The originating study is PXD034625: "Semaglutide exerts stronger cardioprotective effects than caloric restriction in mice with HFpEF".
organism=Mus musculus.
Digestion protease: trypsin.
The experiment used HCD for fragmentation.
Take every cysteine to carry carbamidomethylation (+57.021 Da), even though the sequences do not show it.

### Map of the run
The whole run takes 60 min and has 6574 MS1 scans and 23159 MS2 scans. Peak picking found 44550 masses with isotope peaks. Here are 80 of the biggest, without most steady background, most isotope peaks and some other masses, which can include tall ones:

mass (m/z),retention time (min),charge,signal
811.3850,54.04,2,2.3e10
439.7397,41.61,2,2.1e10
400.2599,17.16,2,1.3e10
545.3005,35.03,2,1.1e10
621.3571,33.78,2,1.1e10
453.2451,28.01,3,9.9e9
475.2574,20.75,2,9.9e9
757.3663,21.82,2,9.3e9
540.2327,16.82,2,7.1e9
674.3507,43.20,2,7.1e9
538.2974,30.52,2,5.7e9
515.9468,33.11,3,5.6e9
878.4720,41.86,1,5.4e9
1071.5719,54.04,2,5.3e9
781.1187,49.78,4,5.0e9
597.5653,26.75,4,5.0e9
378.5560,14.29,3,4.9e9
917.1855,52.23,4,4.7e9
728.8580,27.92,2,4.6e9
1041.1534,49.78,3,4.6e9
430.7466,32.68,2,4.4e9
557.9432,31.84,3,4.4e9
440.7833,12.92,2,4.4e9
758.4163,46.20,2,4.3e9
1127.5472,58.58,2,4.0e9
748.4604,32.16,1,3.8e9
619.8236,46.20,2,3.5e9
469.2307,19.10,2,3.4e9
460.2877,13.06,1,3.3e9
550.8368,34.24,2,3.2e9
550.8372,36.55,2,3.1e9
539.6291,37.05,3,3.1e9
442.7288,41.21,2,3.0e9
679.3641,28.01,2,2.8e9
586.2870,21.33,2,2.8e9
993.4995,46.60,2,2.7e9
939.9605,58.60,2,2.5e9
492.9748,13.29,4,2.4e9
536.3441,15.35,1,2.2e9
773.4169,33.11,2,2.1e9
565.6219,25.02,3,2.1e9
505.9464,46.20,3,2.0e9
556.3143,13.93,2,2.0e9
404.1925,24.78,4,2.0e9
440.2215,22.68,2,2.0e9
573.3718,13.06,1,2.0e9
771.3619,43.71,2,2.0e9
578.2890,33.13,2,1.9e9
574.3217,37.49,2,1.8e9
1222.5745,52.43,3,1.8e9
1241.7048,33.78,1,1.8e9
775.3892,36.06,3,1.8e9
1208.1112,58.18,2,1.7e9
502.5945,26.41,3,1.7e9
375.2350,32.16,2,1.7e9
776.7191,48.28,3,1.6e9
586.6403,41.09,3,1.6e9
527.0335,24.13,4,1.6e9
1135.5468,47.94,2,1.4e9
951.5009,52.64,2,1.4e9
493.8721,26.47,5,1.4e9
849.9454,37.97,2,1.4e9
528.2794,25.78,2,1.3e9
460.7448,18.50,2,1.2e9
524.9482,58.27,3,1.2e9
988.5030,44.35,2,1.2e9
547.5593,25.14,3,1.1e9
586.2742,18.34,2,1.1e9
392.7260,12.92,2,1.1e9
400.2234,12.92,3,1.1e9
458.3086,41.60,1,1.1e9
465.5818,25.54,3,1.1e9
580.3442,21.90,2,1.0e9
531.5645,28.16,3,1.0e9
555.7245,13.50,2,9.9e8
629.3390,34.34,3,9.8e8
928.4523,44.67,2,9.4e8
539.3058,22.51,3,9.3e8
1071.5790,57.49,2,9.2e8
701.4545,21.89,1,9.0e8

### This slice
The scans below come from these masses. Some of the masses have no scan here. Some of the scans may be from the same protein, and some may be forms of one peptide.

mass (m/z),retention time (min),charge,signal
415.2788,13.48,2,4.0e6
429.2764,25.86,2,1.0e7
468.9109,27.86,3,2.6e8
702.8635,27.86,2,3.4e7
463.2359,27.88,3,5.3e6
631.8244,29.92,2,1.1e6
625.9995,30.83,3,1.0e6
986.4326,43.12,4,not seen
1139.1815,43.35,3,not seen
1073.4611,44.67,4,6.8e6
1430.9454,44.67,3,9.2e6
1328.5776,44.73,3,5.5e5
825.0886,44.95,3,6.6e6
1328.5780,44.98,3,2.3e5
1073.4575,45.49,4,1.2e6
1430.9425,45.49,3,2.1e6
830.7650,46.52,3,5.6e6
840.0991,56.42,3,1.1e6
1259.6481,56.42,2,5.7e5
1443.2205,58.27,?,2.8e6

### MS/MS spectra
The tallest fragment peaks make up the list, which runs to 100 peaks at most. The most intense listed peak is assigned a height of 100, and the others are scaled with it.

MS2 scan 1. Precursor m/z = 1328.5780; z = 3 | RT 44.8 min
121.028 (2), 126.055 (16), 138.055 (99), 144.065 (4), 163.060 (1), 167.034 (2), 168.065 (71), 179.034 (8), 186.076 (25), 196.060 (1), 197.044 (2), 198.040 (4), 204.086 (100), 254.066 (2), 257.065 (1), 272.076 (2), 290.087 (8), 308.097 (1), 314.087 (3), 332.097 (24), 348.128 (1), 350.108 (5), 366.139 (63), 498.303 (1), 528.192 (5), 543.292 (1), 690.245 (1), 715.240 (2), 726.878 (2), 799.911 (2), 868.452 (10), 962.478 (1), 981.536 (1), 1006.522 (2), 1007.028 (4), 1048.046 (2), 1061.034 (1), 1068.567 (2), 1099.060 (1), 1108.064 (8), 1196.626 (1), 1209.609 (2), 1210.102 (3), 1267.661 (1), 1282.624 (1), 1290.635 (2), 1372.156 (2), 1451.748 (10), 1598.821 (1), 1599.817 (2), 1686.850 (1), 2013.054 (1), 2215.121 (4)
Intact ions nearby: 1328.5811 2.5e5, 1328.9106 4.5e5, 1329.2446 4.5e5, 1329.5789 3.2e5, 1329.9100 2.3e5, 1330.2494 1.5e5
Peptide call: VN[Glycan:HexNAc5Hex4NeuGc1]LSFPSAQSLPASDTHLK isolated at M+1 (confidence 0.90)
Matched peaks:
- oxonium HexNAc fragment, 138.055
- oxonium HexNAc fragment, 144.065
- oxonium HexNAc-2H2O, 168.065
- oxonium HexNAc-H2O, 186.076
- oxonium HexNAc, 204.086
- oxonium NeuGc-H2O, 290.087
- oxonium NeuGc, 308.097
- oxonium HexHexNAc, 366.139
- y4, 498.303
- oxonium Hex2HexNAc, 528.192
- b5-H2O, 543.292
- y15²⁺, 799.911
- y8, 868.452
- y9, 981.536
- Y0²⁺, 1006.522
- Y0²⁺ iso1, 1007.028
- y10, 1068.567
- Y1²⁺, 1108.064
- y11, 1196.626
- Y2²⁺, 1209.609
- Y2²⁺ iso1, 1210.102
- y12, 1267.661
- Y3²⁺, 1290.635
- y14, 1451.748
- y15, 1598.821
- y15 iso1, 1599.817
- Y1, 2215.121

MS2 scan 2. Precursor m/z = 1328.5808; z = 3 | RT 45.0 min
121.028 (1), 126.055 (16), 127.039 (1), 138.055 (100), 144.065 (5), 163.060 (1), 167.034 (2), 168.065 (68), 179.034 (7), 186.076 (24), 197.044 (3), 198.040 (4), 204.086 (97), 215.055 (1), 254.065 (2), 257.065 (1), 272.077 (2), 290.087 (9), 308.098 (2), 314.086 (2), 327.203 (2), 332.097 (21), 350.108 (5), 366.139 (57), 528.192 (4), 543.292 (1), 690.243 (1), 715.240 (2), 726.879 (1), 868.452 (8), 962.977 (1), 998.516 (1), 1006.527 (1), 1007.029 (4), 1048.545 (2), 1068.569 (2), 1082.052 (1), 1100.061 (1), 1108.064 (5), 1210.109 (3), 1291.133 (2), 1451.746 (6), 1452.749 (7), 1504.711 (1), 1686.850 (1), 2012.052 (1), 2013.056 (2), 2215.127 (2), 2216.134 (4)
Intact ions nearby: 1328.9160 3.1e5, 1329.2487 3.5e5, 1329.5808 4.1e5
Peptide call: VN[Glycan:HexNAc5Hex4NeuGc1]LSFPSAQSLPASDTHLK isolated at M+1 (confidence 0.90)
Matched peaks:
- oxonium HexNAc fragment, 138.055
- oxonium HexNAc fragment, 144.065
- oxonium HexNAc-2H2O, 168.065
- oxonium HexNAc-H2O, 186.076
- oxonium HexNAc, 204.086
- oxonium NeuGc-H2O, 290.087
- oxonium NeuGc, 308.098
- b3, 327.203
- oxonium HexHexNAc, 366.139
- oxonium Hex2HexNAc, 528.192
- b5-H2O, 543.292
- y8, 868.452
- Y0²⁺, 1006.527
- Y0²⁺ iso1, 1007.029
- y10, 1068.569
- Y1²⁺, 1108.064
- y14, 1451.746
- y14 iso1, 1452.749
- Y0, 2012.052
- Y0 iso1, 2013.056
- Y1, 2215.127
- Y1 iso1, 2216.134

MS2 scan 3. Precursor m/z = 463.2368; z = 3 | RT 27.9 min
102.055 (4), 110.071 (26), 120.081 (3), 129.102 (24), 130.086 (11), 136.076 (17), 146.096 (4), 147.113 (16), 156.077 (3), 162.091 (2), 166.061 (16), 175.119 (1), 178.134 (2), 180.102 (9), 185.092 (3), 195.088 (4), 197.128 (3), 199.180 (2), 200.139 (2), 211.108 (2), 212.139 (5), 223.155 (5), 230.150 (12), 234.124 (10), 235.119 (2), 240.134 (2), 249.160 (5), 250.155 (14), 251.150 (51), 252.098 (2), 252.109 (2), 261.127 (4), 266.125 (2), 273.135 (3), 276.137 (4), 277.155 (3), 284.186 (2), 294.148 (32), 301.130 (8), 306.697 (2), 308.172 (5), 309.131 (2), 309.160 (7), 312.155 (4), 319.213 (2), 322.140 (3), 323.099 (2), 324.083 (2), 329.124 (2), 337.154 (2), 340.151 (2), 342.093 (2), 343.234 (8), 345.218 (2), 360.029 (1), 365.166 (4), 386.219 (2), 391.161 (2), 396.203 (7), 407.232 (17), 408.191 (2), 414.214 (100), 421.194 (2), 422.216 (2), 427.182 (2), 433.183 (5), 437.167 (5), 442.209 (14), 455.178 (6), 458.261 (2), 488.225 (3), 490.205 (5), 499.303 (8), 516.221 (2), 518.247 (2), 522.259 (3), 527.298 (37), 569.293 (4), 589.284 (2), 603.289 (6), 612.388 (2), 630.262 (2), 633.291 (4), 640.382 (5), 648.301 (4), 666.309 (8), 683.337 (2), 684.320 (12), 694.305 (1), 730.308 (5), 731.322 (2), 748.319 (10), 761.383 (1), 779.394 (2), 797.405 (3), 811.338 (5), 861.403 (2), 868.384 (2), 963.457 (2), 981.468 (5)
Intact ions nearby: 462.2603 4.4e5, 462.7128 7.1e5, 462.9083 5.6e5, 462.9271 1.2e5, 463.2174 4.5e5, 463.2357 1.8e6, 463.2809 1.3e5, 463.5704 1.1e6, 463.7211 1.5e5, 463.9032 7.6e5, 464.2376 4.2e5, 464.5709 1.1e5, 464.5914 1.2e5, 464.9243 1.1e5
Peptide call: IHYLLN[Ammonia-loss]EDIM[Oxidation]K (confidence 0.75)
Matched peaks:
- Imm-E, 102.055
- Imm-H, 110.071
- y1-H2O, 129.102
- y1-NH3, 130.086
- Imm-Y, 136.076
- y1, 147.113
- internal LN[Ammonia-loss], 211.108
- a2, 223.155
- y2-CH4SO, 230.150
- internal YL-CO, 249.160
- b2, 251.150
- internal IM[Oxidation], 261.127
- internal HY-CO, 273.135
- y2-H2O, 276.137
- internal YL, 277.155
- y2, 294.148
- internal HY, 301.130
- internal LN[Ammonia-loss]E-H2O, 322.140
- internal N[Ammonia-loss]ED-H2O, 324.083
- internal LN[Ammonia-loss]E, 340.151
- internal N[Ammonia-loss]ED, 342.093
- y3-CH4SO, 343.234
- a3, 386.219
- b3-H2O, 396.203
- y3, 407.232
- b3, 414.214
- internal LN[Ammonia-loss]ED, 455.178
- y4-CH4SO, 458.261
- a4, 499.303
- y4, 522.259
- b4, 527.298
- a5, 612.388
- y5-H2O, 633.291
- b5, 640.382
- y6-CH4SO, 684.320
- y6-H2O, 730.308
- y6, 748.319
- y7-CH4SO, 797.405
- y7, 861.403
- b8-H2O, 963.457
- b8, 981.468

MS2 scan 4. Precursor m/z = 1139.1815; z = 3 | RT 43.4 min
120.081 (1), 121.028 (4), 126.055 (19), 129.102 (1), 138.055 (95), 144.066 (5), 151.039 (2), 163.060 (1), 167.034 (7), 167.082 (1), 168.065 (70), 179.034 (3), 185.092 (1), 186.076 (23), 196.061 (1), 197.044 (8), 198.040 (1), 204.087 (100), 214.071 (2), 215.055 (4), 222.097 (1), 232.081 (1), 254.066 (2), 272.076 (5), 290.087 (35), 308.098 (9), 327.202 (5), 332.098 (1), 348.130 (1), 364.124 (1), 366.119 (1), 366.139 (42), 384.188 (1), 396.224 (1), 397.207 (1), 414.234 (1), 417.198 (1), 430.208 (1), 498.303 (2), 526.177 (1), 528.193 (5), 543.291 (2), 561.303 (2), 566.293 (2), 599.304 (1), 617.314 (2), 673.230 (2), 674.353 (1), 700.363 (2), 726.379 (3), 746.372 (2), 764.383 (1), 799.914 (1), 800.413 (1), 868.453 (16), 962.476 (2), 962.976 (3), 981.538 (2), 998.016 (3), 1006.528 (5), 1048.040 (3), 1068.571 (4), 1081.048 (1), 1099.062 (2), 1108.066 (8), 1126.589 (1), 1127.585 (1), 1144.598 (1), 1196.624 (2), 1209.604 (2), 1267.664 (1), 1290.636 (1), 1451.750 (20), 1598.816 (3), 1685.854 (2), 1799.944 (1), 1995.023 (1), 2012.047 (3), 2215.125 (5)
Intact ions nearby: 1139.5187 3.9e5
Peptide call: VN[Glycan:HexNAc3Hex3NeuGc1]LSFPSAQSLPASDTHLK isolated at M+1 (confidence 0.90)
Matched peaks:
- Imm-F, 120.081
- y1-H2O, 129.102
- oxonium HexNAc fragment, 138.055
- oxonium HexNAc fragment, 144.066
- internal PS-H2O, 167.082
- oxonium HexNAc-2H2O, 168.065
- internal PS, 185.092
- oxonium HexNAc-H2O, 186.076
- oxonium HexNAc, 204.087
- oxonium NeuGc-H2O, 290.087
- oxonium NeuGc, 308.098
- b3, 327.202
- oxonium HexHexNAc, 366.139
- internal PSAQ, 384.188
- b4-H2O, 396.224
- b4-NH3, 397.207
- b4, 414.234
- y4, 498.303
- oxonium Hex2HexNAc, 528.193
- b5-H2O, 543.291
- b5, 561.303
- y6, 700.363
- y14²⁺, 726.379
- y15²⁺, 799.914
- y15²⁺ iso1, 800.413
- y8, 868.453
- y9, 981.538
- Y0²⁺, 1006.528
- y10, 1068.571
- Y1²⁺, 1108.066
- b11-H2O, 1126.589
- b11-H2O iso1, 1127.585
- b11, 1144.598
- y11, 1196.624
- Y2²⁺, 1209.604
- y12, 1267.664
- Y3²⁺, 1290.636
- y14, 1451.750
- y15, 1598.816
- y16, 1685.854
- Y0, 2012.047
- Y1, 2215.125

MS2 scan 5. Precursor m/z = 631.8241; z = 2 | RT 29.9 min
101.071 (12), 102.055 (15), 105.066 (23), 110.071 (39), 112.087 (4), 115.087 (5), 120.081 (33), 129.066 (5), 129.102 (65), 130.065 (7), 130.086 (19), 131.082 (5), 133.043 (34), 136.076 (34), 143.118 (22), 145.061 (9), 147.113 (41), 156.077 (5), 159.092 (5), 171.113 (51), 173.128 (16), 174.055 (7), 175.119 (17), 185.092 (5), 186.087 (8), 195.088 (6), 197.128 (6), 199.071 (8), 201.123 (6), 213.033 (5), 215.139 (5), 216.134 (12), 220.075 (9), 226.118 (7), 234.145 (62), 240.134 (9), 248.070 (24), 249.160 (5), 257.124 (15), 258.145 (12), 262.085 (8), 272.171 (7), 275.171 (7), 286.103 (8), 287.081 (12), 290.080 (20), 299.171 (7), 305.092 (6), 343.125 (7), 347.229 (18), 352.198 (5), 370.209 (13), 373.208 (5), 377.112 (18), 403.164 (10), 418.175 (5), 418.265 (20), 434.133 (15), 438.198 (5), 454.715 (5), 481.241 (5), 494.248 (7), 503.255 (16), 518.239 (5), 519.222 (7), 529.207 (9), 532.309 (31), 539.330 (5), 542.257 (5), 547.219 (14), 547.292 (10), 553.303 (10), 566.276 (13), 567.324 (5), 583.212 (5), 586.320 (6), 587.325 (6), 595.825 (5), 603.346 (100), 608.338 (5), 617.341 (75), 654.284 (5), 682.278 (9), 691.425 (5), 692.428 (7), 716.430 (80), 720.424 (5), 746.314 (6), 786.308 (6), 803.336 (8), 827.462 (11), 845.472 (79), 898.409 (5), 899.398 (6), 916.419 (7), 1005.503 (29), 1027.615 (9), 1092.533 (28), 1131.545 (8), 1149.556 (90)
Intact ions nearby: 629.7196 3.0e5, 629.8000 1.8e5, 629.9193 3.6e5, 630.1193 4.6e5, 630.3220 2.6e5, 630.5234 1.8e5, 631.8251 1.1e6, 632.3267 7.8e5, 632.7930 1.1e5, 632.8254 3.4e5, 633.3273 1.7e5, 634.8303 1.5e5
Peptide call: IGSCEIANALSK (confidence 0.99)
Matched peaks:
- Imm-E, 102.055
- y1-H2O, 129.102
- y1-NH3, 130.086
- Imm-C(cam), 133.043
- a2, 143.118
- internal GS, 145.061
- y1, 147.113
- b2, 171.113
- internal LS-CO, 173.128
- internal AN, 186.087
- internal LS, 201.123
- y2-H2O, 216.134
- internal SC-CO, 220.075
- y2, 234.145
- b3-H2O, 240.134
- internal SC, 248.070
- internal ANA, 257.124
- b3, 258.145
- internal CE-CO, 262.085
- internal GSC-H2O, 287.081
- internal CE, 290.080
- internal IAN, 299.171
- internal GSC, 305.092
- y3, 347.229
- internal IANA, 370.209
- internal SCE, 377.112
- internal CEI, 403.164
- b4, 418.175
- y4, 418.265
- internal GSCE, 434.133
- y9-H2O²⁺, 494.248
- y9²⁺, 503.255
- a5, 519.222
- b5-H2O, 529.207
- y5, 532.309
- b5, 547.219
- y11-H2O²⁺, 566.276
- y6-NH3, 586.320
- y6, 603.346
- y7, 716.430
- y8-H2O, 827.462
- y8, 845.472
- b9-H2O, 898.409
- b9-NH3, 899.398
- b9, 916.419
- y9, 1005.503
- y10, 1092.533
- y11-H2O, 1131.545
- y11, 1149.556

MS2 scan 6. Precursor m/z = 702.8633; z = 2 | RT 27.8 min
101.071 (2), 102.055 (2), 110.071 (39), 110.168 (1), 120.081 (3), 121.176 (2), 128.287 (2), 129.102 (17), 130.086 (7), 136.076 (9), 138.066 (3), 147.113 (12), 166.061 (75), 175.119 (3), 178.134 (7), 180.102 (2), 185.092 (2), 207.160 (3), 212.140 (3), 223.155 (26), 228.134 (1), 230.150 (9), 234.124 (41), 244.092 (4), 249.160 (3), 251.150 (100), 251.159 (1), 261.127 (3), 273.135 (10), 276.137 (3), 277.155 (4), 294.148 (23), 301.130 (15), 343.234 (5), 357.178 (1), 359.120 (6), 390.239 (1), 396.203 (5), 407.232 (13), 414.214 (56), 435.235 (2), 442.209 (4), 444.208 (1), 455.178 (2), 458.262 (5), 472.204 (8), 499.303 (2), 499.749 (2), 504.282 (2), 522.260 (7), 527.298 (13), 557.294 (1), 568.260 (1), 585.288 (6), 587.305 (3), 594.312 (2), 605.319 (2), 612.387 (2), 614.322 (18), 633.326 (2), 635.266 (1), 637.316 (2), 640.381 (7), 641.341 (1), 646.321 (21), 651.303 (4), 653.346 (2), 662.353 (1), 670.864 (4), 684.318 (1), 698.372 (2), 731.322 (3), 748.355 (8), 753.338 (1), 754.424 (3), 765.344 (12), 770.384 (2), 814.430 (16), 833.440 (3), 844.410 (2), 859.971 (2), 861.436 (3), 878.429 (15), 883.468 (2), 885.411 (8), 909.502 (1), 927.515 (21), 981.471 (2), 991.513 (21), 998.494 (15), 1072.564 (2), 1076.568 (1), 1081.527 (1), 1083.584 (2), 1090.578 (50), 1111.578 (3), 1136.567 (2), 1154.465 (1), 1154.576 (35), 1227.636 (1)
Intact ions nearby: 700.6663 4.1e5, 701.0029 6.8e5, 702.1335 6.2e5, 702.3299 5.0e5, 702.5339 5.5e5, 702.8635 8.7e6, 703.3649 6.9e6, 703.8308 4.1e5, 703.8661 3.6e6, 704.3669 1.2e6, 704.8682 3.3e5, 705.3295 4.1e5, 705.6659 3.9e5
Peptide call: IHYLLNEDIM[Oxidation]K (confidence 0.99)
Matched peaks:
- Imm-E, 102.055
- Imm-H, 110.071
- y1-H2O, 129.102
- y1-NH3, 130.086
- Imm-Y, 136.076
- y1, 147.113
- a2, 223.155
- internal LN, 228.134
- y2-CH4SO, 230.150
- internal NE, 244.092
- internal YL-CO, 249.160
- b2, 251.150
- internal IM[Oxidation], 261.127
- internal HY-CO, 273.135
- y2-H2O, 276.137
- internal YL, 277.155
- y2, 294.148
- internal HY, 301.130
- y3-CH4SO, 343.234
- internal LNE, 357.178
- internal NED, 359.120
- internal YLL, 390.239
- b3-H2O, 396.203
- y3, 407.232
- b3, 414.214
- y4-CH4SO, 458.262
- internal LNED, 472.204
- a4, 499.303
- b8²⁺, 499.749
- internal YLLN, 504.282
- y4, 522.260
- b4, 527.298
- y5-CH4SO, 587.305
- a5, 612.387
- y10-CH4SO²⁺, 614.322
- y10-H2O²⁺, 637.316
- b5, 640.381
- y10²⁺, 646.321
- y5, 651.303
- precursor-CH4SO²⁺, 670.864
- b6, 754.424
- y6, 765.344
- y7-CH4SO, 814.430
- y7, 878.429
- b7, 883.468
- y8-CH4SO, 927.515
- b8-NH3, 981.471
- y8, 991.513
- b8, 998.494
- a9, 1083.584
- y9-CH4SO, 1090.578
- b9, 1111.578
- y9-H2O, 1136.567
- y9, 1154.576
- y10-CH4SO, 1227.636

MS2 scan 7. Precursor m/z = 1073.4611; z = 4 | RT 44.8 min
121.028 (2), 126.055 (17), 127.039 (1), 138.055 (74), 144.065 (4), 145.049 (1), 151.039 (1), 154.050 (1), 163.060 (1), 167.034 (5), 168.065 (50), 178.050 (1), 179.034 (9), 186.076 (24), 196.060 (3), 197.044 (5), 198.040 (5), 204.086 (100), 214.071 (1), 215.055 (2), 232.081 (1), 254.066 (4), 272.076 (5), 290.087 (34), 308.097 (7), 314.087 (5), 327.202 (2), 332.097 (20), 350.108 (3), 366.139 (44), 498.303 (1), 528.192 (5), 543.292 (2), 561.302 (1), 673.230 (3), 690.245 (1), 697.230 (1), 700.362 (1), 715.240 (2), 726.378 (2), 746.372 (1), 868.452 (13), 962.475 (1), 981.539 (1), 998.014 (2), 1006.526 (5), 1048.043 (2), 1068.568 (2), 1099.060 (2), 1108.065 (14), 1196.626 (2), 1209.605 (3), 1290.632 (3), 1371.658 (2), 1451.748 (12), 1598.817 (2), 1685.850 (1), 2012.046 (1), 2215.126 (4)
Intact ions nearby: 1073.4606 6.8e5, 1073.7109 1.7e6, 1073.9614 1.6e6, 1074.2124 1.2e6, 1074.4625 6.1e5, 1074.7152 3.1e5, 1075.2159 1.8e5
Peptide call: VN[Glycan:HexNAc5Hex4NeuGc2]LSFPSAQSLPASDTHLK isolated at M+1 (confidence 0.90)
Matched peaks:
- oxonium HexNAc fragment, 138.055
- oxonium HexNAc fragment, 144.065
- oxonium HexNAc-2H2O, 168.065
- oxonium HexNAc-H2O, 186.076
- oxonium HexNAc, 204.086
- oxonium NeuGc-H2O, 290.087
- oxonium NeuGc, 308.097
- b3, 327.202
- oxonium HexHexNAc, 366.139
- y4, 498.303
- oxonium Hex2HexNAc, 528.192
- b5-H2O, 543.292
- b5, 561.302
- y6, 700.362
- y14²⁺, 726.378
- y8, 868.452
- y9, 981.539
- Y0²⁺, 1006.526
- y10, 1068.568
- Y1²⁺, 1108.065
- y11, 1196.626
- Y2²⁺, 1209.605
- Y3²⁺, 1290.632
- Y4²⁺, 1371.658
- y14, 1451.748
- y15, 1598.817
- y16, 1685.850
- Y0, 2012.046
- Y1, 2215.126

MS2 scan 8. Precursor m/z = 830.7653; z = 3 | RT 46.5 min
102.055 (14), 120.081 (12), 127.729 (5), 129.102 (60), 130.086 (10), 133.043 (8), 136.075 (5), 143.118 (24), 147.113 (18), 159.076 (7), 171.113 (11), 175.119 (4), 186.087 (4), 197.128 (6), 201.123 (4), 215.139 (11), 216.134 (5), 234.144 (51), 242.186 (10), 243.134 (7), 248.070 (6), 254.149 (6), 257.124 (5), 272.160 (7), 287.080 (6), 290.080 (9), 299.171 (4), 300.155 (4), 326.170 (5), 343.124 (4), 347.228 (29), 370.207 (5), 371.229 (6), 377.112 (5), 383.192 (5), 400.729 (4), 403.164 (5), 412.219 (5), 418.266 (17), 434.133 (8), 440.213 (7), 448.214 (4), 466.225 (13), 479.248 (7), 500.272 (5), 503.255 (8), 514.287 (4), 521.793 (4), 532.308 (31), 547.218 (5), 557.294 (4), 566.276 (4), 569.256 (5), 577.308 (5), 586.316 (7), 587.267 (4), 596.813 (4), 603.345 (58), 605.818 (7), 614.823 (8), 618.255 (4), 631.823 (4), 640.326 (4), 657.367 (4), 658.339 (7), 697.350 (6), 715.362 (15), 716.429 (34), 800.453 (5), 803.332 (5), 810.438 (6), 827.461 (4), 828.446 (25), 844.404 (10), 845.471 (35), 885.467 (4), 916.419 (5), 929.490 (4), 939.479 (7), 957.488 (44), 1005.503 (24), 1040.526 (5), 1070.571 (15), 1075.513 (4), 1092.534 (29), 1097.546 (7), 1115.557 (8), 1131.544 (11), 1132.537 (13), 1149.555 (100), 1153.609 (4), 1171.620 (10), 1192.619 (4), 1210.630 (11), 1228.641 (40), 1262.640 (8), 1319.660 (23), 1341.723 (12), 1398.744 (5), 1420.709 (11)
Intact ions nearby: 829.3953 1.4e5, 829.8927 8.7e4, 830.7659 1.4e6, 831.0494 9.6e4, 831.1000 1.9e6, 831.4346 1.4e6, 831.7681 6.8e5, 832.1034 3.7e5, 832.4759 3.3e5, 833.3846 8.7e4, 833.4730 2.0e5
Against scan 5, this peptide measures about 1227.64 Da heavier. The peaks in common include that scan's y5, y6, y7, y8, y9, y9²⁺, y10 and y11. Shifted by that mass: that scan's b2 to 1398.744 (b14 here).
Peptide call: IKEEGTGIELTGIGSCEIANALSK (confidence 0.99)
Matched peaks:
- Imm-E, 102.055
- y1-H2O, 129.102
- y1-NH3, 130.086
- Imm-C(cam), 133.043
- internal GI-CO, 143.118
- y1, 147.113
- internal GT, 159.076
- internal GI, 171.113
- internal AN, 186.087
- internal LT-H2O, 197.128
- y4-NH3²⁺, 201.123
- internal LT, 215.139
- y2-H2O, 216.134
- y2, 234.144
- b2, 242.186
- internal IE, 243.134
- internal SC, 248.070
- internal TGI-H2O, 254.149
- internal ANA, 257.124
- internal TGI, 272.160
- internal CE, 290.080
- internal IAN, 299.171
- internal GIE, 300.155
- y3, 347.228
- internal IANA, 370.207
- b3, 371.229
- internal SCE, 377.112
- internal CEI, 403.164
- y4, 418.266
- internal GSCE, 434.133
- b9²⁺, 479.248
- b4, 500.272
- y9²⁺, 503.255
- y5, 532.308
- b5, 557.294
- y11-H2O²⁺, 566.276
- b11-H2O²⁺, 577.308
- b11²⁺, 586.316
- y6, 603.345
- b12-H2O²⁺, 605.818
- b12²⁺, 614.823
- y12²⁺, 631.823
- b6-H2O, 640.326
- b6, 658.339
- b7-H2O, 697.350
- b7, 715.362
- y7, 716.429
- a8, 800.453
- b8-H2O, 810.438
- y8-H2O, 827.461
- b8, 828.446
- y8, 845.471
- a9, 929.490
- b9-H2O, 939.479
- b9, 957.488
- y9, 1005.503
- b10, 1070.571
- y10-NH3, 1075.513
- y10, 1092.534
- y11-H2O, 1131.544
- y11-NH3, 1132.537
- y11, 1149.555
- b11-H2O, 1153.609
- b11, 1171.620
- b12-H2O, 1210.630
- b12, 1228.641
- y12, 1262.640
- y13, 1319.660
- b13, 1341.723
- b14, 1398.744
- y14, 1420.709

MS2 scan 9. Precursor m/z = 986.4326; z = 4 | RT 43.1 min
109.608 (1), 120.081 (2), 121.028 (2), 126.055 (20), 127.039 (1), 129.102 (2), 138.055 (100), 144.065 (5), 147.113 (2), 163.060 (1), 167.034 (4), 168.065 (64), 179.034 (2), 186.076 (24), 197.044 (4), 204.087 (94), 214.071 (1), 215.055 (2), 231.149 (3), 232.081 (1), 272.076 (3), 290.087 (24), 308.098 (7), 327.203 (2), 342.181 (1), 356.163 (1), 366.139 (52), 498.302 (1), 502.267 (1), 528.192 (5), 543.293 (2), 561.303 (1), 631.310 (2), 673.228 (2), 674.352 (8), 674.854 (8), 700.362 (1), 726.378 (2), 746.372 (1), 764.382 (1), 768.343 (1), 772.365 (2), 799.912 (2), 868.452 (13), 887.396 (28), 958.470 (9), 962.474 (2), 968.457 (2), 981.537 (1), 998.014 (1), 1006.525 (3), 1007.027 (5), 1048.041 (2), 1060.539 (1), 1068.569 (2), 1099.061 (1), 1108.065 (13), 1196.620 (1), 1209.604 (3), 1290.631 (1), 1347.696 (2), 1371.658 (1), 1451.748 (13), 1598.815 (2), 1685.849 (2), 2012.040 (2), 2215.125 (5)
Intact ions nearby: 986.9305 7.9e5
Peptide call: VN[Glycan:HexNAc4Hex5NeuGc1]LSFPSAQSLPASDTHLK isolated at M+1 (confidence 0.90)
Matched peaks:
- Imm-F, 120.081
- y1-H2O, 129.102
- oxonium HexNAc fragment, 138.055
- oxonium HexNAc fragment, 144.065
- y1, 147.113
- oxonium HexNAc-2H2O, 168.065
- oxonium HexNAc-H2O, 186.076
- oxonium HexNAc, 204.087
- oxonium NeuGc-H2O, 290.087
- oxonium NeuGc, 308.098
- b3, 327.203
- oxonium HexHexNAc, 366.139
- y4, 498.302
- oxonium Hex2HexNAc, 528.192
- b5-H2O, 543.293
- b5, 561.303
- y6, 700.362
- y14²⁺, 726.378
- y15²⁺, 799.912
- y8, 868.452
- y9, 981.537
- Y0²⁺, 1006.525
- Y0²⁺ iso1, 1007.027
- y10, 1068.569
- Y1²⁺, 1108.065
- y11, 1196.620
- Y2²⁺, 1209.604
- Y3²⁺, 1290.631
- Y4²⁺, 1371.658
- y14, 1451.748
- y15, 1598.815
- y16, 1685.849
- Y0, 2012.040
- Y1, 2215.125

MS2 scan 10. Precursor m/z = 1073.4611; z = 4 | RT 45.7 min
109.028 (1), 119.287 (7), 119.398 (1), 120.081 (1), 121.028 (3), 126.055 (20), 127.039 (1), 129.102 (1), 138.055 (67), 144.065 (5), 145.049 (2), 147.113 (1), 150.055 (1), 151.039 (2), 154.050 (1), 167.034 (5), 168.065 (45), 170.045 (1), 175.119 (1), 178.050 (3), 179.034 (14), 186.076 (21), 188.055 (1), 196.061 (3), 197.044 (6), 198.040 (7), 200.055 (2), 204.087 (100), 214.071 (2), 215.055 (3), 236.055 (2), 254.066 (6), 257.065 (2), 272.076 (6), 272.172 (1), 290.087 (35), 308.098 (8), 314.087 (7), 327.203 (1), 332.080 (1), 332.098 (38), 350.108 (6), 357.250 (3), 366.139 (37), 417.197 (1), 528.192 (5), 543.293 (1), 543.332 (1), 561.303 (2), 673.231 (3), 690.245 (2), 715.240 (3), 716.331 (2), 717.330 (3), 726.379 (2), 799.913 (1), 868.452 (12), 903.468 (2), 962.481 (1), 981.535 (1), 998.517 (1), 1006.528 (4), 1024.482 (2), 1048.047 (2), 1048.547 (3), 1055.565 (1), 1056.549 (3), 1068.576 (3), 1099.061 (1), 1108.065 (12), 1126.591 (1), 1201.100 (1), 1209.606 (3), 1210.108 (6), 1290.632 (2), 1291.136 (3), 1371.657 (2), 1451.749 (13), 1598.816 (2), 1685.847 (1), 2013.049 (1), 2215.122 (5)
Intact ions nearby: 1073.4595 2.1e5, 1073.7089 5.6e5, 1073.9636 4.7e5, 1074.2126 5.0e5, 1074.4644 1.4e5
Peptide call: VN[Glycan:HexNAc5Hex4NeuGc2]LSFPSAQSLPASDTHLK isolated at M+1 (confidence 0.90)
Matched peaks:
- Imm-F, 120.081
- y1-H2O, 129.102
- oxonium HexNAc fragment, 138.055
- oxonium HexNAc fragment, 144.065
- y1, 147.113
- oxonium HexNAc-2H2O, 168.065
- oxonium HexNAc-H2O, 186.076
- oxonium HexNAc, 204.087
- oxonium NeuGc-H2O, 290.087
- oxonium NeuGc, 308.098
- b3, 327.203
- oxonium HexHexNAc, 366.139
- oxonium Hex2HexNAc, 528.192
- b5-H2O, 543.293
- b5, 561.303
- y14²⁺, 726.379
- y15²⁺, 799.913
- y8, 868.452
- y9, 981.535
- Y0²⁺, 1006.528
- y10, 1068.576
- Y1²⁺, 1108.065
- b11-H2O, 1126.591
- Y2²⁺, 1209.606
- Y2²⁺ iso1, 1210.108
- Y3²⁺, 1290.632
- Y3²⁺ iso1, 1291.136
- Y4²⁺, 1371.657
- y14, 1451.749
- y15, 1598.816
- y16, 1685.847
- Y1, 2215.122

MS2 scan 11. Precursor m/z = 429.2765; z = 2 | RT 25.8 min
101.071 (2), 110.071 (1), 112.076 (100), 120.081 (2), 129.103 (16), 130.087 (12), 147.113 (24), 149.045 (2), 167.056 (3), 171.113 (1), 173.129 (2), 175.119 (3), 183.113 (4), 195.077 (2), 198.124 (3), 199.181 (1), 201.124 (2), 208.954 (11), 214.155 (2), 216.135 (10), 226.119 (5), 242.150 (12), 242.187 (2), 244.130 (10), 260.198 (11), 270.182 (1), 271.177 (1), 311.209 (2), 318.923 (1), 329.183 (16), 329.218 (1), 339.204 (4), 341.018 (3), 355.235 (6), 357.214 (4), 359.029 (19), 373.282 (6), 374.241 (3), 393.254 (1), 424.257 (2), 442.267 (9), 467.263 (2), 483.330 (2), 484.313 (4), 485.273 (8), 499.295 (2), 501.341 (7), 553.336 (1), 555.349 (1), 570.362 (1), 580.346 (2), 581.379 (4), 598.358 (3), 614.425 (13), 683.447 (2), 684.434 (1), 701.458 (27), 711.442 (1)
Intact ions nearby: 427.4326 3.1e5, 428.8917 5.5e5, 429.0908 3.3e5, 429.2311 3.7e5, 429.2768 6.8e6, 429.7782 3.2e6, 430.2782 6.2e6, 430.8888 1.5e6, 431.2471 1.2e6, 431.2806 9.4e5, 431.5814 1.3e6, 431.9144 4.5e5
Peptide call: [Formyl]-KSIQIIK (confidence 0.80); else K[Formyl]SIQIIK (confidence 0.05)
Same sequence; the site is what is uncertain.
Matched peaks, assuming the first:
- Imm-Q, 101.071
- a1, 129.103
- y1-NH3, 130.087
- y1, 147.113
- internal SI-CO, 173.129
- internal SI-H2O, 183.113
- internal SI, 201.124
- internal IQ-CO, 214.155
- a2, 216.135
- b2-H2O, 226.119
- internal IQ, 242.150
- y2-H2O, 242.187
- b2, 244.130
- y2, 260.198
- internal SIQ, 329.183
- a3, 329.218
- b3-H2O, 339.204
- internal IQI, 355.235
- b3, 357.214
- y3, 373.282
- internal SIQI, 442.267
- b4-H2O, 467.263
- y4-H2O, 483.330
- y4-NH3, 484.313
- b4, 485.273
- y4, 501.341
- a5, 570.362
- b5-H2O, 580.346
- b5, 598.358
- y5, 614.425
- y6-H2O, 683.447
- y6-NH3, 684.434
- y6, 701.458
- b6, 711.442

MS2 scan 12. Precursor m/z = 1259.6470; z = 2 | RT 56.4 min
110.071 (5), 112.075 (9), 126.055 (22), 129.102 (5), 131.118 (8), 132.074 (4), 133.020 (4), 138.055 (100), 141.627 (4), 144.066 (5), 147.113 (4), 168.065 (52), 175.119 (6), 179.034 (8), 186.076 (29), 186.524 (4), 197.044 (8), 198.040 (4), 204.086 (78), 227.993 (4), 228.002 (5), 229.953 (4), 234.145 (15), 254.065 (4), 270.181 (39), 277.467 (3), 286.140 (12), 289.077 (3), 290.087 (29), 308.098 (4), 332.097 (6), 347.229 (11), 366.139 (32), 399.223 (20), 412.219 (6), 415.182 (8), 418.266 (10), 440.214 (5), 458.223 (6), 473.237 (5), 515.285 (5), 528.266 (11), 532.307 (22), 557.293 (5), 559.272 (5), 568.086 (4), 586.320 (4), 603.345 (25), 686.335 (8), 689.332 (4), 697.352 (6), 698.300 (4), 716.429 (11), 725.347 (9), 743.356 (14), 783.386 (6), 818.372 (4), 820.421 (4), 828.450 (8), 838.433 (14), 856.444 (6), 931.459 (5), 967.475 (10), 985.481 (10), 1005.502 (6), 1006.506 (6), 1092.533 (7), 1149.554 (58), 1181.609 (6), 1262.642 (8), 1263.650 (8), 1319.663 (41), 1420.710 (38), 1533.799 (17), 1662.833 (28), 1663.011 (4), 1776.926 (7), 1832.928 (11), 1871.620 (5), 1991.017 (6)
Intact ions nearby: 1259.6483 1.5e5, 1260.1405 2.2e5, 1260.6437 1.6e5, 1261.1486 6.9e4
Relative to scan 8, this peptide measures about 28.01 Da heavier. Recurring here: scan 8's y6, y7, y9, y10, y11, y12, y13 and y14. Shifted by that mass: that scan's b3 to 399.223, b4 to 528.266, b6 to 686.335, b7 to 743.356, b8 to 856.444.
Peptide call: IK[Formyl]EEGTGIELTGIGSCEIANALSK (confidence 0.75); else [Formyl]-IKEEGTGIELTGIGSCEIANALSK (confidence 0.15)
Same sequence; the site is what is uncertain.
Matched peaks, assuming the first:
- y1-H2O, 129.102
- y1, 147.113
- y2, 234.145
- b2, 270.181
- internal K[Formyl]E, 286.140
- y3, 347.229
- b3, 399.223
- internal K[Formyl]EE, 415.182
- y4, 418.266
- y5-NH3, 515.285
- b4, 528.266
- y5, 532.307
- y6-NH3, 586.320
- y6, 603.345
- b6, 686.335
- y7, 716.429
- b7-H2O, 725.347
- b7, 743.356
- y8-NH3, 828.450
- b8-H2O, 838.433
- b8, 856.444
- b9-H2O, 967.475
- b9, 985.481
- y9, 1005.502
- y9 iso1, 1006.506
- y10, 1092.533
- y11, 1149.554
- b11-H2O, 1181.609
- y12, 1262.642
- y12 iso1, 1263.650
- y13, 1319.663
- y14, 1420.710
- y15, 1533.799
- y16, 1662.833
- y18, 1832.928
- y20, 1991.017

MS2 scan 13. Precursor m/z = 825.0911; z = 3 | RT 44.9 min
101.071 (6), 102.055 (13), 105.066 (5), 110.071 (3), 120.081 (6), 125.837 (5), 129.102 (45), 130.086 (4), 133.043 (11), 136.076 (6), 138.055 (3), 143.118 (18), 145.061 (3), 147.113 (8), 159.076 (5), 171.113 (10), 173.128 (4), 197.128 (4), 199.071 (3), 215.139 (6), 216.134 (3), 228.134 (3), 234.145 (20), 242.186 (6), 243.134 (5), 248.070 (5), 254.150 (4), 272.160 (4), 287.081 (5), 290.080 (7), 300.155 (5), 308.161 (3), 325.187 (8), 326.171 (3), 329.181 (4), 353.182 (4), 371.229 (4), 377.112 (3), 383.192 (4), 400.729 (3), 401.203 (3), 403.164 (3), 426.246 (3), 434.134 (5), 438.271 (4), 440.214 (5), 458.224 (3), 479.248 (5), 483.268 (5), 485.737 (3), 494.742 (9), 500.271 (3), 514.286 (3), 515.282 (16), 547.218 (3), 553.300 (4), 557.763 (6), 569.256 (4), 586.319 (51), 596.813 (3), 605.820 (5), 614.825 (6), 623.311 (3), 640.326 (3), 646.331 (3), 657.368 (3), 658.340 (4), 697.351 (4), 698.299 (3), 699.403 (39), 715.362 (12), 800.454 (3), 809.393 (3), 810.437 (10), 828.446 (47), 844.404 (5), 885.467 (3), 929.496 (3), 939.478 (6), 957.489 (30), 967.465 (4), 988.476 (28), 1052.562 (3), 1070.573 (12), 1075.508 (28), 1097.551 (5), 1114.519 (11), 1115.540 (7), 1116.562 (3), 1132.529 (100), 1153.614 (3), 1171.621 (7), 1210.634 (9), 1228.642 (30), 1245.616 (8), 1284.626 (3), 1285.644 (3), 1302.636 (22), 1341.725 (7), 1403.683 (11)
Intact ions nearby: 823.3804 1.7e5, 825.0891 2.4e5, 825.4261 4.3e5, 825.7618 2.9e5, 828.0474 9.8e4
Against scan 8, the neutral mass is about 17.02 Da lighter. Recurring here: that scan's b9²⁺, b10, b11, b12, b12²⁺, b13, y1 and y2. Moved by the same mass, divided by the ion's charge: that scan's y5 to 515.282, y6 to 586.319, y7 to 699.403, y9 to 988.476, y9²⁺ to 494.742.
Peptide call: IKEEGTGIELTGIGSCEIAN[Ammonia-loss]ALSK (confidence 0.70)
Matched peaks:
- Imm-E, 102.055
- y1-H2O, 129.102
- y1-NH3, 130.086
- Imm-C(cam), 133.043
- internal GI-CO, 143.118
- internal GS, 145.061
- y1, 147.113
- internal GT, 159.076
- internal GI, 171.113
- internal LT-H2O, 197.128
- internal LT, 215.139
- y2-H2O, 216.134
- internal GIG, 228.134
- y2, 234.145
- b2, 242.186
- internal IE, 243.134
- internal SC, 248.070
- internal TGI-H2O, 254.150
- internal TGI, 272.160
- internal CE, 290.080
- internal GIE, 300.155
- internal GTGI, 329.181
- internal IAN[Ammonia-loss]A, 353.182
- b3, 371.229
- internal SCE, 377.112
- internal TGIE, 401.203
- internal CEI, 403.164
- internal GSCE, 434.134
- b9²⁺, 479.248
- y9-H2O²⁺, 485.737
- y9²⁺, 494.742
- b4, 500.271
- y5, 515.282
- y11-H2O²⁺, 557.763
- y6, 586.319
- b12-H2O²⁺, 605.820
- b12²⁺, 614.825
- y12²⁺, 623.311
- b6-H2O, 640.326
- b6, 658.340
- b7-H2O, 697.351
- y7, 699.403
- b7, 715.362
- a8, 800.454
- b8-H2O, 810.437
- b8, 828.446
- a9, 929.496
- b9-H2O, 939.478
- b9, 957.489
- y9, 988.476
- b10-H2O, 1052.562
- b10, 1070.573
- y10, 1075.508
- y11-H2O, 1114.519
- y11, 1132.529
- b11-H2O, 1153.614
- b11, 1171.621
- b12-H2O, 1210.634
- b12, 1228.642
- y12, 1245.616
- y13-H2O, 1284.626
- y13, 1302.636
- b13, 1341.725
- y14, 1403.683

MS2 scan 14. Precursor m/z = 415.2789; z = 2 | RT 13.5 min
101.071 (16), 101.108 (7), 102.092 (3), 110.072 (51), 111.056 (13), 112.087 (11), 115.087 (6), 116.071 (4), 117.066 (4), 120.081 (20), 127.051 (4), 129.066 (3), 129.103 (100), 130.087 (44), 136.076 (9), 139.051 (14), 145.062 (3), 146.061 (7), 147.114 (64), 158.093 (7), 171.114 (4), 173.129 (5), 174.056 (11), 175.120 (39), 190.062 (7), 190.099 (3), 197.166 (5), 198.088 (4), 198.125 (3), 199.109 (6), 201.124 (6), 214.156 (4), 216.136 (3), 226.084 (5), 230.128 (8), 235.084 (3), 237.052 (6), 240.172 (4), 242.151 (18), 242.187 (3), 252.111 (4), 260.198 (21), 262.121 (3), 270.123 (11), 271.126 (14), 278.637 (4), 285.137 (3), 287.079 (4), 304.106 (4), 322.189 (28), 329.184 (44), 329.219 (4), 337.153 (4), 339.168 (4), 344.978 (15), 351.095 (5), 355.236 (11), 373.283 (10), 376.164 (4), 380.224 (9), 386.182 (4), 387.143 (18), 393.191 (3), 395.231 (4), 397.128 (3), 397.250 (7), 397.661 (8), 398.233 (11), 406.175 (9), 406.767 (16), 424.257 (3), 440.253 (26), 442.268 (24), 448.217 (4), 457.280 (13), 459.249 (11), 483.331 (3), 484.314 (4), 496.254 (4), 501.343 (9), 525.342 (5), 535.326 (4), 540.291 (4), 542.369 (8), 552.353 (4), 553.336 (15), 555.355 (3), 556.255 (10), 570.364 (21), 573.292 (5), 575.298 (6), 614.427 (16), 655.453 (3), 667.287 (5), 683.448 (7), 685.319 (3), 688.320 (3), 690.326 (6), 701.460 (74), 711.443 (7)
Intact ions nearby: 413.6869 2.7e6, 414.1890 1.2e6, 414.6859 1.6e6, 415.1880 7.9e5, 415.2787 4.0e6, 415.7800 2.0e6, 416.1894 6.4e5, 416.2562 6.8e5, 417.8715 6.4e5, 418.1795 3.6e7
Peptide call: KSIQIIK (confidence 0.99)
Matched peaks:
- Imm-Q, 101.071
- a1, 101.108
- y1-H2O, 129.103
- y1-NH3, 130.087
- y1, 147.114
- b2-H2O, 198.125
- b2-NH3, 199.109
- b2, 216.136
- y2-H2O, 242.187
- y2, 260.198
- internal SIQ, 329.184
- b3, 329.219
- internal IQI, 355.236
- y3, 373.283
- precursor-NH3²⁺, 406.767
- b4-NH3, 440.253
- internal SIQI, 442.268
- b4, 457.280
- y4-H2O, 483.331
- y4-NH3, 484.314
- y4, 501.343
- a5, 542.369
- b5-H2O, 552.353
- b5-NH3, 553.336
- b5, 570.364
- y5, 614.427
- a6, 655.453
- b6, 683.448
- y6, 701.460

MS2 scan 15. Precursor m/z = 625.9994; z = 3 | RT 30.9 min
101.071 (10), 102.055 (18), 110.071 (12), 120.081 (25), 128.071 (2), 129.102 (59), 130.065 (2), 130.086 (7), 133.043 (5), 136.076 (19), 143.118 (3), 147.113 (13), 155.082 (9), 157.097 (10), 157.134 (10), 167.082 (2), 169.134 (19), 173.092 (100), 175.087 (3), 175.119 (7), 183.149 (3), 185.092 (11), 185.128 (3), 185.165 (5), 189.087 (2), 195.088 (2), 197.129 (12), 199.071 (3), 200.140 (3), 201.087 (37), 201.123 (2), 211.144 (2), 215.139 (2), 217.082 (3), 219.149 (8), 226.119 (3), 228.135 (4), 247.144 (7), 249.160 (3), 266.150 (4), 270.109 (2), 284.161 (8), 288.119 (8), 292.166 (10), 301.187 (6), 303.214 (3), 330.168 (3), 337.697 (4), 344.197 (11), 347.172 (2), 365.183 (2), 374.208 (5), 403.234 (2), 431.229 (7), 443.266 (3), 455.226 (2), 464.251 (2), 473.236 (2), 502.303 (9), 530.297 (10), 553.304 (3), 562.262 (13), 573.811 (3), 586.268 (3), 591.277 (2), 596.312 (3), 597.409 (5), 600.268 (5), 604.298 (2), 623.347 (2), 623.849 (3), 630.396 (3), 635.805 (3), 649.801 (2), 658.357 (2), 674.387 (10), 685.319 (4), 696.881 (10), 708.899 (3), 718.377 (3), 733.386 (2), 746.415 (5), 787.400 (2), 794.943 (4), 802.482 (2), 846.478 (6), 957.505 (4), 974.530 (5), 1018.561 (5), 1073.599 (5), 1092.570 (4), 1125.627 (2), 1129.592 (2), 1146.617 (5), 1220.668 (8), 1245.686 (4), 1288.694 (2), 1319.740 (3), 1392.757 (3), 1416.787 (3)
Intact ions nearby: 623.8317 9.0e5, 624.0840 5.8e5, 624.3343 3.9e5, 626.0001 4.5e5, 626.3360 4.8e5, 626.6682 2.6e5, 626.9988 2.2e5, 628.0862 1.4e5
Peptide call: AESPVFVQTDKPIYKPG (confidence 0.99)
Matched peaks:
- Imm-Q, 101.071
- Imm-E, 102.055
- Imm-F, 120.081
- Imm-Y, 136.076
- y2-H2O, 155.082
- y2, 173.092
- b2, 201.087
- b3-H2O, 270.109
- y3-NH3, 284.161
- b3, 288.119
- y3, 301.187
- y6²⁺, 337.697
- internal PVF, 344.197
- internal PIY, 374.208
- internal SPVF, 431.229
- internal PVFV, 443.266
- y4, 464.251
- internal QTDK, 473.236
- internal KPIY, 502.303
- y14³⁺, 530.297
- y10²⁺, 573.811
- y11²⁺, 623.347
- y11²⁺ iso1, 623.849
- y6, 674.387
- y12²⁺, 696.881
- y13²⁺, 746.415
- y14²⁺, 794.943
- y7, 802.482
- y9, 1018.561
- y10-NH3, 1129.592
- y10, 1146.617
- y11, 1245.686
- y12, 1392.757

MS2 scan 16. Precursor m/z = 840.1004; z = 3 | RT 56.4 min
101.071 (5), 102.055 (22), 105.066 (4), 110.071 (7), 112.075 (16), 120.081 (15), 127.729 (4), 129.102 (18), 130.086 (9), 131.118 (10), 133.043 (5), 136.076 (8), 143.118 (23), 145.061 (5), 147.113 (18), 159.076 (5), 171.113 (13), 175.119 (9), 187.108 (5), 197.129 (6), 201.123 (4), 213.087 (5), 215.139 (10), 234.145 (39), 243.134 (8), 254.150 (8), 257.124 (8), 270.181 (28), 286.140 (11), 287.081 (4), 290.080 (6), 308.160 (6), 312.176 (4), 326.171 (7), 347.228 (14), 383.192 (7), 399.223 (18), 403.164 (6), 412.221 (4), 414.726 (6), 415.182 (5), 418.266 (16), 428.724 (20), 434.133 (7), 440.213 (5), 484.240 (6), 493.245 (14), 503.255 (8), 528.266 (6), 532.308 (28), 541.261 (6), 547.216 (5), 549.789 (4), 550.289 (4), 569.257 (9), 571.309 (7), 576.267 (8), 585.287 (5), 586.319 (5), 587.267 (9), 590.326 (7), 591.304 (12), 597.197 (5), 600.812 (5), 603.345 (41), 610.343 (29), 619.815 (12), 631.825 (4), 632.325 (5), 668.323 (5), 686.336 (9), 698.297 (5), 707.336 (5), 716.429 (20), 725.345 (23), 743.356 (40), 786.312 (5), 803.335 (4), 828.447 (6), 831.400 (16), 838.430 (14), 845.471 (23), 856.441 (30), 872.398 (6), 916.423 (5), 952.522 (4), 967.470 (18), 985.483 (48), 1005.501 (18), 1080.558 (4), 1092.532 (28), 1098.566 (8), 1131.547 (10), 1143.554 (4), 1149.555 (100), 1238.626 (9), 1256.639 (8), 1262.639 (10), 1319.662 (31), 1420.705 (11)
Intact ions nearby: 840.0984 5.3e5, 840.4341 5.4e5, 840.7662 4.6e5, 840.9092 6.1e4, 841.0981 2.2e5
Against scan 8, the neutral mass is about 28.01 Da heavier. Recurring here: that scan's y9, y9²⁺, y10, y11, y12, y12²⁺, y13 and y14. Moved by the same mass: scan 8's b3 to 399.223, b4 to 528.266, b5 to 585.287, b6 to 686.336, b7 to 743.356.
Peptide call: [Formyl]-IKEEGTGIELTGIGSCEIANALSK (confidence 0.90)
Matched peaks:
- Imm-E, 102.055
- y1-H2O, 129.102
- y1-NH3, 130.086
- Imm-C(cam), 133.043
- internal GI-CO, 143.118
- internal GS, 145.061
- y1, 147.113
- internal GT, 159.076
- internal GI, 171.113
- internal LT-H2O, 197.129
- y4-NH3²⁺, 201.123
- internal LT, 215.139
- y2, 234.145
- internal IE, 243.134
- internal ANA, 257.124
- b2, 270.181
- internal CE, 290.080
- y3, 347.228
- b3, 399.223
- internal CEI, 403.164
- y8-NH3²⁺, 414.726
- y4, 418.266
- b8²⁺, 428.724
- internal GSCE, 434.133
- b9-H2O²⁺, 484.240
- b9²⁺, 493.245
- y9²⁺, 503.255
- b4, 528.266
- y5, 532.308
- b10²⁺, 549.789
- b10²⁺ iso1, 550.289
- b5, 585.287
- y6-NH3, 586.319
- b11-H2O²⁺, 591.304
- y6, 603.345
- b12-H2O²⁺, 619.815
- y12²⁺, 631.825
- y12²⁺ iso1, 632.325
- b6-H2O, 668.323
- b6, 686.336
- y7, 716.429
- b7-H2O, 725.345
- b7, 743.356
- y8-NH3, 828.447
- b8-H2O, 838.430
- y8, 845.471
- b8, 856.441
- b9-H2O, 967.470
- b9, 985.483
- y9, 1005.501
- b10-H2O, 1080.558
- y10, 1092.532
- b10, 1098.566
- y11-H2O, 1131.547
- y11, 1149.555
- b12-H2O, 1238.626
- b12, 1256.639
- y12, 1262.639
- y13, 1319.662
- y14, 1420.705

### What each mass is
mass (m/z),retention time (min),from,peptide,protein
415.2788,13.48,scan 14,KSIQIIK,Pzp (or a close relative)
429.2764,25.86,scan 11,[Formyl]-KSIQIIK (site uncertain),Pzp (or a close relative)
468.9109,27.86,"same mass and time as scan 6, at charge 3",IHYLLNEDIM[Oxidation]K,Pzp
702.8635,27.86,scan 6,IHYLLNEDIM[Oxidation]K,Pzp
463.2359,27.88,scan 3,IHYLLN[Ammonia-loss]EDIM[Oxidation]K (uncertain),"Pzp, if the peptide is right"
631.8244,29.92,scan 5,IGSCEIANALSK,Pzp
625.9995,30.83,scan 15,AESPVFVQTDKPIYKPG,Pzp
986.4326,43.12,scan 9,VN[Glycan:HexNAc4Hex5NeuGc1]LSFPSAQSLPASDTHLK isolated at M+1,Pzp
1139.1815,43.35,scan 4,VN[Glycan:HexNAc3Hex3NeuGc1]LSFPSAQSLPASDTHLK isolated at M+1,Pzp
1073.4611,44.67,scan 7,VN[Glycan:HexNAc5Hex4NeuGc2]LSFPSAQSLPASDTHLK isolated at M+1,Pzp
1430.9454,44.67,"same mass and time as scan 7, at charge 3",VN[Glycan:HexNAc5Hex4NeuGc2]LSFPSAQSLPASDTHLK isolated at M+1,Pzp
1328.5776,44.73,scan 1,VN[Glycan:HexNAc5Hex4NeuGc1]LSFPSAQSLPASDTHLK isolated at M+1,Pzp
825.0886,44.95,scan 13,IKEEGTGIELTGIGSCEIAN[Ammonia-loss]ALSK (uncertain),"Pzp, if the peptide is right"
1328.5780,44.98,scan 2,VN[Glycan:HexNAc5Hex4NeuGc1]LSFPSAQSLPASDTHLK isolated at M+1,Pzp
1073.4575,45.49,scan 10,VN[Glycan:HexNAc5Hex4NeuGc2]LSFPSAQSLPASDTHLK isolated at M+1,Pzp
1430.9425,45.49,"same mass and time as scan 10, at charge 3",VN[Glycan:HexNAc5Hex4NeuGc2]LSFPSAQSLPASDTHLK isolated at M+1,Pzp
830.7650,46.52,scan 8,IKEEGTGIELTGIGSCEIANALSK,Pzp
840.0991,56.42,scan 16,[Formyl]-IKEEGTGIELTGIGSCEIANALSK,Pzp
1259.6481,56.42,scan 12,IK[Formyl]EEGTGIELTGIGSCEIANALSK (site uncertain),Pzp
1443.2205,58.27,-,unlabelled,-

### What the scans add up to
- Scans 1, 2, 4, 5, 6, 7, 8, 9, 10, 11, 12, 14, 15 and 16: 6 peptides of Pregnancy zone protein (Pzp, Q61838). These scans cover residues 116-139, 325-348, 477-487 and 567-585 of its 1495 residues. 1 of the peptides could also come from a close relative. Scans 3 and 13 may belong here too.